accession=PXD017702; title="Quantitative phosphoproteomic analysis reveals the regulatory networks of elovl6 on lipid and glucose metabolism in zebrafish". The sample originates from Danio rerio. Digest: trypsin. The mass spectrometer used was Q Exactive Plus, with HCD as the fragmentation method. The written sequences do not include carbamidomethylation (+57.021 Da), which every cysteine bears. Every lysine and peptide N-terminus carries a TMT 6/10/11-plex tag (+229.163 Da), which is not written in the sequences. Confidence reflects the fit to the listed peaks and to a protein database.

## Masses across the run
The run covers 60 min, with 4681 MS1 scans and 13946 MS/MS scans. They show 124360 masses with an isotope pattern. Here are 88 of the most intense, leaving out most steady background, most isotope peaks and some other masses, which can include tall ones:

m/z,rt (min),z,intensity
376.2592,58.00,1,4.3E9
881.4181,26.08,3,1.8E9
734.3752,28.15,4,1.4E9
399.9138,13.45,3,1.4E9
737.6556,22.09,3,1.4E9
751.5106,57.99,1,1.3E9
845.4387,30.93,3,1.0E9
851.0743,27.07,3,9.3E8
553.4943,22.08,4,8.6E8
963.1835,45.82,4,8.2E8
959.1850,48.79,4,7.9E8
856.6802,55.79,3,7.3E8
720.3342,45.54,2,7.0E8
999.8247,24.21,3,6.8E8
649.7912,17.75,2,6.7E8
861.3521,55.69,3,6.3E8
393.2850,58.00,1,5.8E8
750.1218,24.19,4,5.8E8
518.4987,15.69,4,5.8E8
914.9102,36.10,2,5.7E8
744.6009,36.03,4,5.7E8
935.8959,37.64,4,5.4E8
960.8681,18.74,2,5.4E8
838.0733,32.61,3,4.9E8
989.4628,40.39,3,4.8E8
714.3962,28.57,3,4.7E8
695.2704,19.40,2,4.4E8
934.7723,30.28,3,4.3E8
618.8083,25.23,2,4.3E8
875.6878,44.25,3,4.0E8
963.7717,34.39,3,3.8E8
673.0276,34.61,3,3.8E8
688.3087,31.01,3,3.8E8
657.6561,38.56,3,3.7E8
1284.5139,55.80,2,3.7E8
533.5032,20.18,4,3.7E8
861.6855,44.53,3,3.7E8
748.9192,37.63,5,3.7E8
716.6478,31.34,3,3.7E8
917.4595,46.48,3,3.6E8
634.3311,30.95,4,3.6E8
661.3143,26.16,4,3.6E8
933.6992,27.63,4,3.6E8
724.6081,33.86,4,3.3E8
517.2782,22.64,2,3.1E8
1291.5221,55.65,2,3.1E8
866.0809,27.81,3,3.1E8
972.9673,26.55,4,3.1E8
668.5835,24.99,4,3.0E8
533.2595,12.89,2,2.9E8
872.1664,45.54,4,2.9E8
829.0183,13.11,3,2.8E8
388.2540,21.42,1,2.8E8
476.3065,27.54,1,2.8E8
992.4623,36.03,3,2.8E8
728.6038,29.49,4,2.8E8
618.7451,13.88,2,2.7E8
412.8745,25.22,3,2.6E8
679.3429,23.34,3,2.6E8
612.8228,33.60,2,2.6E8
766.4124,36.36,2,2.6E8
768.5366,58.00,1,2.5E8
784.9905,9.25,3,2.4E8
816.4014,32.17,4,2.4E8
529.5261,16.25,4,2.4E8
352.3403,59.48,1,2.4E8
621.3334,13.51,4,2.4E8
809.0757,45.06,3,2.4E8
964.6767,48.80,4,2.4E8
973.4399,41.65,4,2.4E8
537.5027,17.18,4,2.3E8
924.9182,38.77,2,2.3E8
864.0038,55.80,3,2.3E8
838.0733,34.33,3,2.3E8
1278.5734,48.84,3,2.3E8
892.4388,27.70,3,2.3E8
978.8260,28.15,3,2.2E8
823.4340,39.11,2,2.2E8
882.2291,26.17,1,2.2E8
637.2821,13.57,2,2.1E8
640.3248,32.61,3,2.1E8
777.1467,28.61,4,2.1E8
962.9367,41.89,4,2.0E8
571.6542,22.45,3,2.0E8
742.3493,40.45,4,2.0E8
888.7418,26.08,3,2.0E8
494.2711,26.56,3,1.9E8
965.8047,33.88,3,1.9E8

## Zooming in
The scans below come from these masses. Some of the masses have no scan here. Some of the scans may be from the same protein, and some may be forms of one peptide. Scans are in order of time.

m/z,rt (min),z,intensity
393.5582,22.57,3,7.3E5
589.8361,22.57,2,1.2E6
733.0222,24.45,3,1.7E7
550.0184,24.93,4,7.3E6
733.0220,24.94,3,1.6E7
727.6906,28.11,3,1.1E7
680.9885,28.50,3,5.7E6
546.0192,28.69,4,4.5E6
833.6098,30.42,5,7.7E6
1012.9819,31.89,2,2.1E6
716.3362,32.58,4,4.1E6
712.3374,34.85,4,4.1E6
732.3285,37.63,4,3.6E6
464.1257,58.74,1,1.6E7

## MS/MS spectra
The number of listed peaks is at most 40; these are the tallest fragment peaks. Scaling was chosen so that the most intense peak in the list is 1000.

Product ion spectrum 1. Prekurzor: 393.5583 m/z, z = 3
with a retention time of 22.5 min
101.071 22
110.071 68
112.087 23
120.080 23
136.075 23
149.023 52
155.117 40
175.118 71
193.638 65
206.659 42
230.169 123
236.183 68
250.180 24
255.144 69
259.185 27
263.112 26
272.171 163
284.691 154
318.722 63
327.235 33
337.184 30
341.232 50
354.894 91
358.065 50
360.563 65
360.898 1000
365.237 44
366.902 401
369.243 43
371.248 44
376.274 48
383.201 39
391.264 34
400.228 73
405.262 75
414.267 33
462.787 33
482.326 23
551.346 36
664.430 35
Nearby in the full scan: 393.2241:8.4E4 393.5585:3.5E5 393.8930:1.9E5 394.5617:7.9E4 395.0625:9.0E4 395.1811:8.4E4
Sequence: RLS[+79.9663]IQPR
How sure: 0.99
Next best: -
Protein: Pleckstrin homology domain-containing family A member 6 isoform X1 (plekha6, A0AC58GSS8)
What each peak is: 175.12 [y1], 272.17 [y2], 400.23 [y3], 193.64 [b1(2+)], 250.18 [b2(2+)], 255.14 [y2-17], 383.20 [y3-17], 482.33 [b2-17], 284.69 [b3-98(2+)], 341.23 [b4-98(2+)], 405.26 [b5-98(2+)], 360.90 [precursor-98(3+)], 101.07 [Q immonium], 112.09 [R-17 immonium], 230.17 [cleaved tag]

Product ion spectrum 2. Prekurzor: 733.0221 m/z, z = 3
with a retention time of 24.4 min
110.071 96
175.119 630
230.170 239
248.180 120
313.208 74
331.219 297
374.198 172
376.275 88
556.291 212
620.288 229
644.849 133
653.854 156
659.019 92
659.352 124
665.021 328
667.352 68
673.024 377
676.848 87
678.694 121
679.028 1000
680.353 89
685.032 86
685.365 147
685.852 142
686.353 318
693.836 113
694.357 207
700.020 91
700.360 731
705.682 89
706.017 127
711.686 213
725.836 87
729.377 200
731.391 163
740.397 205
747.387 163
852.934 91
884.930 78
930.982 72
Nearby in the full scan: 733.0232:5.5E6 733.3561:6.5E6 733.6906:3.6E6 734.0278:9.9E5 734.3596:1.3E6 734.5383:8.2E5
Sequence: SM[+15.9949]SS[+79.9663]PKYDFPGDRR
How sure: 0.55
Next best: S[+79.9663]M[+15.9949]SSPKYDFPGDRR (0.25); SM[+15.9949]S[+79.9663]SPKYDFPGDRR (0.10)
The fragments leave the site open.
Protein: Pleckstrin homology domain-containing family A member 6 isoform X1 (plekha6, A0AC58GSS8)
What each peak is, assuming the first: 175.12 [y1], 331.22 [y2], 747.39 [y6], 374.20 [y6(2+)], 740.40 [y10(2+)], 725.84 [b8(2+)], 313.21 [y2-18], 729.38 [y6-18], 731.39 [y10-18(2+)], 620.29 [b4-98], 676.85 [b8-98(2+)], 884.93 [b12-98(2+)], 700.36 [precursor-98(3+)], 711.69 [precursor-64(3+)], 230.17 [cleaved tag]

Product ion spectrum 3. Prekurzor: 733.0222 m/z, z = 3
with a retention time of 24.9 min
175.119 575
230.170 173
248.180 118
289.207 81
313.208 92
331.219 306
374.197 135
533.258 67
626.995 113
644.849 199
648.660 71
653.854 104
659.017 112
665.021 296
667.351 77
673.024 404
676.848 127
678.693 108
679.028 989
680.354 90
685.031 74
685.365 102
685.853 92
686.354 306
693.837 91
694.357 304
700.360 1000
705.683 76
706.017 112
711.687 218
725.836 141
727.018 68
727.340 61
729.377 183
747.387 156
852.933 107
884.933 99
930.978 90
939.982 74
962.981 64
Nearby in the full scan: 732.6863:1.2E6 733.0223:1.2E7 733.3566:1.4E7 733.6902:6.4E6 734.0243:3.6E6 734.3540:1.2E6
Sequence: S[+79.9663]M[+15.9949]SSPKYDFPGDRR
How sure: 0.45
Next best: SM[+15.9949]S[+79.9663]SPKYDFPGDRR (0.20); SM[+15.9949]SS[+79.9663]PKYDFPGDRR (0.20)
The fragments leave the site open.
Protein: Pleckstrin homology domain-containing family A member 6 isoform X1 (plekha6, A0AC58GSS8)
What each peak is, assuming the first: 175.12 [y1], 331.22 [y2], 747.39 [y6], 374.20 [y6(2+)], 725.84 [b8(2+)], 313.21 [y2-18], 729.38 [y6-18], 533.26 [b3-98], 676.85 [b8-98(2+)], 884.93 [b12-98(2+)], 962.98 [b13-98(2+)], 700.36 [precursor-98(3+)], 711.69 [precursor-64(3+)], 727.02 [precursor-18(3+)], 727.34 [precursor-17(3+)], 230.17 [cleaved tag]

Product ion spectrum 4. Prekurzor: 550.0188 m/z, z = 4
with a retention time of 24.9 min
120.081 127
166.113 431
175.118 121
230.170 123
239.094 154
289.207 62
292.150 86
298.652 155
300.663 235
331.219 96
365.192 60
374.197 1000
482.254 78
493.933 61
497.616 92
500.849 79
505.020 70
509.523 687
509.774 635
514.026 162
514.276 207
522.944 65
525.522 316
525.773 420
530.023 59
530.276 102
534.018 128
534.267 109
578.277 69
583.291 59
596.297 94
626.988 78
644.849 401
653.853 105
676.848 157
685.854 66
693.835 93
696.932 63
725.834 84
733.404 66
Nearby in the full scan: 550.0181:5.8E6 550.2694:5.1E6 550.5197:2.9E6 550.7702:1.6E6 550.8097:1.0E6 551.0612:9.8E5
Sequence: SM[+15.9949]SS[+79.9663]PKYDFPGDRR
How sure: 0.45
Next best: S[+79.9663]M[+15.9949]SSPKYDFPGDRR (0.30); SM[+15.9949]S[+79.9663]SPKYDFPGDRR (0.10); SM[+15.9949]SSPKY[+79.9663]DFPGDRR (0.05)
The fragments leave the site open.
Protein: Pleckstrin homology domain-containing family A member 6 isoform X1 (plekha6, A0AC58GSS8)
What each peak is, assuming the first: 175.12 [y1], 331.22 [y2], 166.11 [y2(2+)], 300.66 [y5(2+)], 374.20 [y6(2+)], 493.93 [y10(3+)], 725.83 [b8(2+)], 583.29 [y5-17], 292.15 [y5-17(2+)], 365.19 [y6-18(2+)], 578.28 [b6-17(2+)], 676.85 [b8-98(2+)], 289.21 [a1], 525.52 [precursor-98(4+)], 534.02 [precursor-64(4+)], 733.40 [internal PKYD], 120.08 [F immonium], 230.17 [cleaved tag], 525.77 [precursor-98(4+) M+1], 534.27 [precursor-64(4+) M+1]

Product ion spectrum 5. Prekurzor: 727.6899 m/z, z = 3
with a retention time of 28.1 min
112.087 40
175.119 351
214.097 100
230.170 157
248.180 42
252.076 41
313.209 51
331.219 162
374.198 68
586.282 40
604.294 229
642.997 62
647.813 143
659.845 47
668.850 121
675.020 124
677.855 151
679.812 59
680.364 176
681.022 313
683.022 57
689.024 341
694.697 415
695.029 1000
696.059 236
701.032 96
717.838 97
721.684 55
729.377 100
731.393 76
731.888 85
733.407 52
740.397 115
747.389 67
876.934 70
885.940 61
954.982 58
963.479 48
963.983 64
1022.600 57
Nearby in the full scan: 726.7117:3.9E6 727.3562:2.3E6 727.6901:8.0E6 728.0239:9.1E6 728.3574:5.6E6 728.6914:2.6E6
Sequence: SMSS[+79.9663]PKYDFPGDRR
How sure: 0.55
Next best: S[+79.9663]MSSPKYDFPGDRR (0.30); SMS[+79.9663]SPKYDFPGDRR (0.10)
The fragments leave the site open.
Protein: Pleckstrin homology domain-containing family A member 6 isoform X1 (plekha6, A0AC58GSS8)
What each peak is, assuming the first: 175.12 [y1], 331.22 [y2], 747.39 [y6], 374.20 [y6(2+)], 740.40 [y10(2+)], 717.84 [b8(2+)], 313.21 [y2-18], 729.38 [y6-18], 731.39 [y10-18(2+)], 731.89 [y10-17(2+)], 604.29 [b4-98], 668.85 [b8-98(2+)], 876.93 [b12-98(2+)], 954.98 [b13-98(2+)], 695.03 [precursor-98(3+)], 721.68 [precursor-18(3+)], 733.41 [internal PKYD], 112.09 [R-17 immonium], 230.17 [cleaved tag]

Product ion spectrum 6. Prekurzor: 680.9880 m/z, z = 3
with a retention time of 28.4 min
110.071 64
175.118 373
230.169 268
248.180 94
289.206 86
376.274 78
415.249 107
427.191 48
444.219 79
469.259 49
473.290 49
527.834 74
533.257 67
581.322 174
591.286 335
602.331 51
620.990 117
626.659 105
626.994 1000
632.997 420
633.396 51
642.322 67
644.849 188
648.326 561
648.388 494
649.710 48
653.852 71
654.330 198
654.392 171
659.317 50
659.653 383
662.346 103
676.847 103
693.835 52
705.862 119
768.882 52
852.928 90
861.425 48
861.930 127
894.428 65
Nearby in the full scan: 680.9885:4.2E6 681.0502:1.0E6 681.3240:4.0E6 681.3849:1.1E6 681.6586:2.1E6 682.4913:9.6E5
Sequence: S[+79.9663]M[+15.9949]SSPKYDFPGDR
How sure: 0.50
Next best: SM[+15.9949]S[+79.9663]SPKYDFPGDR (0.30); SM[+15.9949]SS[+79.9663]PKYDFPGDR (0.10)
The fragments leave the site open.
Protein: Pleckstrin homology domain-containing family A member 6 isoform X1 (plekha6, A0AC58GSS8)
What each peak is, assuming the first: 175.12 [y1], 444.22 [y4], 591.29 [y5], 662.35 [y9(2+)], 705.86 [y10(2+)], 427.19 [y4-17], 533.26 [b3-98], 659.32 [b7-18(2+)], 676.85 [b8-98(2+)], 648.33 [precursor-98(3+)], 659.65 [precursor-64(3+)], 230.17 [cleaved tag]

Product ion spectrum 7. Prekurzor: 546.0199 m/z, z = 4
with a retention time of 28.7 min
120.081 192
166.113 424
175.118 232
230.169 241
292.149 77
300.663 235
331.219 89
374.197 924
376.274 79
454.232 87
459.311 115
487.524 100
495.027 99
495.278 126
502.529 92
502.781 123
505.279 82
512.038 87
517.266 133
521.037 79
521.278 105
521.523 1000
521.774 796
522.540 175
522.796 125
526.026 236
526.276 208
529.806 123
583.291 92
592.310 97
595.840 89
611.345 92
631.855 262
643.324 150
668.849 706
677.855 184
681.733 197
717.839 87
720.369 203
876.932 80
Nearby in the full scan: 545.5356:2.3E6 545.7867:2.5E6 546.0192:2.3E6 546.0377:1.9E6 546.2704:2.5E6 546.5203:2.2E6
Sequence: S[+79.9663]MSSPKYDFPGDRR
How sure: 0.50
Next best: SMSS[+79.9663]PKYDFPGDRR (0.25); SMS[+79.9663]SPKYDFPGDRR (0.20)
The fragments leave the site open.
Protein: Pleckstrin homology domain-containing family A member 6 isoform X1 (plekha6, A0AC58GSS8)
What each peak is, assuming the first: 175.12 [y1], 331.22 [y2], 166.11 [y2(2+)], 300.66 [y5(2+)], 374.20 [y6(2+)], 717.84 [b8(2+)], 583.29 [y5-17], 292.15 [y5-17(2+)], 517.27 [b3-98], 529.81 [b6-98(2+)], 668.85 [b8-98(2+)], 876.93 [b12-98(2+)], 521.52 [precursor-98(4+)], 120.08 [F immonium], 230.17 [cleaved tag], 521.77 [precursor-98(4+) M+1]

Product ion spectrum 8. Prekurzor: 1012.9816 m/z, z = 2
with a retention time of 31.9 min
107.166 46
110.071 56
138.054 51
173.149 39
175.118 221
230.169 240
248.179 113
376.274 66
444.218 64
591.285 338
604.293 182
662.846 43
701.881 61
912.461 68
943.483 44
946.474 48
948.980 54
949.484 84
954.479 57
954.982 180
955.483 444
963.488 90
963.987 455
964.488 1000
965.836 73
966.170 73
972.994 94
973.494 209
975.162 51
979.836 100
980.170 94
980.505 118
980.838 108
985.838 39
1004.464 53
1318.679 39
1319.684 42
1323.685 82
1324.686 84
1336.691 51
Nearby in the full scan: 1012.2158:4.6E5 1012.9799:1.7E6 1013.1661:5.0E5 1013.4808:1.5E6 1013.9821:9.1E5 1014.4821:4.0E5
Sequence: SMSS[+79.9663]PKYDFPGDR
How sure: 0.60
Next best: S[+79.9663]MSSPKYDFPGDR (0.15); SMS[+79.9663]SPKYDFPGDR (0.15)
The fragments leave the site open.
Protein: Pleckstrin homology domain-containing family A member 6 isoform X1 (plekha6, A0AC58GSS8)
What each peak is, assuming the first: 175.12 [y1], 444.22 [y4], 591.29 [y5], 1323.69 [y9], 604.29 [b4-98], 1336.69 [b8-98], 963.99 [precursor-98(2+)], 1004.46 [precursor-17(2+)], 230.17 [cleaved tag], 964.49 [precursor-98(2+) M+1], 1324.69 [y9 M+1]

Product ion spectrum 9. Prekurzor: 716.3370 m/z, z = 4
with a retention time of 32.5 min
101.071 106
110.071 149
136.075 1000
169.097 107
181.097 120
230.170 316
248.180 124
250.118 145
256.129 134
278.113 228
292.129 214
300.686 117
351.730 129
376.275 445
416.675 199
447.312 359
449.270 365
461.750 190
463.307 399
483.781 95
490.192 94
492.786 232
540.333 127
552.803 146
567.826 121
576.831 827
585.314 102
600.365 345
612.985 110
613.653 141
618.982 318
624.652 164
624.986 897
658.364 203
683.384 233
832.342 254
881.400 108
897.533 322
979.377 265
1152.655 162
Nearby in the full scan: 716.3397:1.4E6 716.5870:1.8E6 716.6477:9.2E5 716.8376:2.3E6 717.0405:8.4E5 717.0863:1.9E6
Sequence: SYS[+79.9663]QGM[+15.9949]YQYNYPASPSLHSK
How sure: 0.50
Next best: SY[+79.9663]SQGM[+15.9949]YQYNYPASPSLHSK (0.25); S[+79.9663]YSQGM[+15.9949]YQYNYPASPSLHSK (0.15)
The fragments leave the site open.
Protein: Pleckstrin homology domain-containing family A member 6 isoform X1 (plekha6, A0AC58GSS8)
What each peak is, assuming the first: 376.28 [y1], 463.31 [y2], 600.37 [y3], 300.69 [y3(2+)], 897.53 [y6], 449.27 [y6(2+)], 492.79 [y7(2+)], 1152.66 [y9], 576.83 [y9(2+)], 658.36 [y10(2+)], 832.34 [b5], 979.38 [b6], 483.78 [y7-18(2+)], 567.83 [y9-18(2+)], 881.40 [b6-98], 169.10 [internal PA], 250.12 [internal YN-28], 256.13 [internal PAS], 278.11 [internal YN], 292.13 [internal YQ], 101.07 [Q immonium], 110.07 [H immonium], 136.08 [Y immonium], 230.17 [cleaved tag]

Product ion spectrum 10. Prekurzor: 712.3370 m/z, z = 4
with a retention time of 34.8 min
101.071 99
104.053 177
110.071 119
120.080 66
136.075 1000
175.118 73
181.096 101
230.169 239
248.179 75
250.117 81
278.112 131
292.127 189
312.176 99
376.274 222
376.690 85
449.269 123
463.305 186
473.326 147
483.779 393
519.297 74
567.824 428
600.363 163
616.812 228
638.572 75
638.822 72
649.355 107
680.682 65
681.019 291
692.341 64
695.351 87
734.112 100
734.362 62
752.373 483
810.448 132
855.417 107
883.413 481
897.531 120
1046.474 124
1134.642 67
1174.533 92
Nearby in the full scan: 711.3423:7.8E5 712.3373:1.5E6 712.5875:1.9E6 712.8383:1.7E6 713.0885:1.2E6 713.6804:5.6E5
Sequence: SYSQGMYQYNYPAS[+79.9663]PSLHSK
How sure: 0.99
Next best: -
Protein: Pleckstrin homology domain-containing family A member 6 isoform X1 (plekha6, A0AC58GSS8)
What each peak is: 376.27 [y1], 463.31 [y2], 600.36 [y3], 897.53 [y6], 449.27 [y6(2+)], 616.81 [y9(2+)], 695.35 [b4], 752.37 [b5], 883.41 [b6], 1046.47 [b7], 1174.53 [b8], 483.78 [y7-98(2+)], 519.30 [y8-98(2+)], 1134.64 [y9-98], 567.82 [y9-98(2+)], 649.36 [y10-98(2+)], 734.36 [b5-18], 855.42 [a6], 250.12 [internal YN-28], 278.11 [internal YN], 292.13 [internal YQ], 101.07 [Q immonium], 104.05 [M immonium], 110.07 [H immonium], 136.08 [Y immonium], 230.17 [cleaved tag]

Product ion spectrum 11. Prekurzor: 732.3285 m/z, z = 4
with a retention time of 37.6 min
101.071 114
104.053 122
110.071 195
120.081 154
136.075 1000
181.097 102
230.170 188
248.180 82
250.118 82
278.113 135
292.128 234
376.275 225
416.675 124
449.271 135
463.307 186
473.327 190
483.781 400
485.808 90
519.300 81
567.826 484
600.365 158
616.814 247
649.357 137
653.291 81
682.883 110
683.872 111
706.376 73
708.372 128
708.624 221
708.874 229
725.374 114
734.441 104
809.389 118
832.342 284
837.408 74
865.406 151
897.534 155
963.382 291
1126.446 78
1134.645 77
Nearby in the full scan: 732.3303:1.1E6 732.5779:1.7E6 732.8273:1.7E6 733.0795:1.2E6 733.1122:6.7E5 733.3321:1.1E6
Sequence: SYS[+79.9663]QGMYQYNYPAS[+79.9663]PSLHSK
How sure: 0.45
Next best: S[+79.9663]YSQGMYQYNYPAS[+79.9663]PSLHSK (0.25); SY[+79.9663]SQGMYQYNYPAS[+79.9663]PSLHSK (0.25)
The fragments leave the site open.
Protein: Pleckstrin homology domain-containing family A member 6 isoform X1 (plekha6, A0AC58GSS8)
What each peak is, assuming the first: 376.28 [y1], 463.31 [y2], 600.37 [y3], 897.53 [y6], 449.27 [y6(2+)], 616.81 [y9(2+)], 832.34 [b5], 963.38 [b6], 1126.45 [b7], 483.78 [y7-98(2+)], 519.30 [y8-98(2+)], 1134.65 [y9-98], 567.83 [y9-98(2+)], 649.36 [y10-98(2+)], 706.38 [y11-98(2+)], 865.41 [b6-98], 250.12 [internal YN-28], 278.11 [internal YN], 292.13 [internal YQ], 101.07 [Q immonium], 104.05 [M immonium], 110.07 [H immonium], 136.08 [Y immonium], 230.17 [cleaved tag]

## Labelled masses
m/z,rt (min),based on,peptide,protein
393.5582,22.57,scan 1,RLS[+79.9663]IQPR,plekha6
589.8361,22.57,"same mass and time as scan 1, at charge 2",RLS[+79.9663]IQPR,plekha6
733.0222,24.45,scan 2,SM[+15.9949]SS[+79.9663]PKYDFPGDRR (site uncertain),plekha6
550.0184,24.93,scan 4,SM[+15.9949]SS[+79.9663]PKYDFPGDRR (site uncertain),plekha6
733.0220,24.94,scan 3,S[+79.9663]M[+15.9949]SSPKYDFPGDRR (site uncertain),plekha6
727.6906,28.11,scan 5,SMSS[+79.9663]PKYDFPGDRR (site uncertain),plekha6
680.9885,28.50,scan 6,S[+79.9663]M[+15.9949]SSPKYDFPGDR (site uncertain),plekha6
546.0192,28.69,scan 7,S[+79.9663]MSSPKYDFPGDRR (site uncertain),plekha6
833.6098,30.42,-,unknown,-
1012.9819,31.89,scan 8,SMSS[+79.9663]PKYDFPGDR (site uncertain),plekha6
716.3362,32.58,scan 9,SYS[+79.9663]QGM[+15.9949]YQYNYPASPSLHSK (site uncertain),plekha6
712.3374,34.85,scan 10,SYSQGMYQYNYPAS[+79.9663]PSLHSK,plekha6
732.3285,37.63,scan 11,SYS[+79.9663]QGMYQYNYPAS[+79.9663]PSLHSK (site uncertain),plekha6
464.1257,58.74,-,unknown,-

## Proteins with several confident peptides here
- Scans 1, 2, 3, 4, 5, 6, 7, 8, 9, 10 and 11: 4 peptides of Pleckstrin homology domain-containing family A member 6 isoform X1 (plekha6, A0AC58GSS8). These scans cover residues 494-500 and 556-589 of its 1177 residues.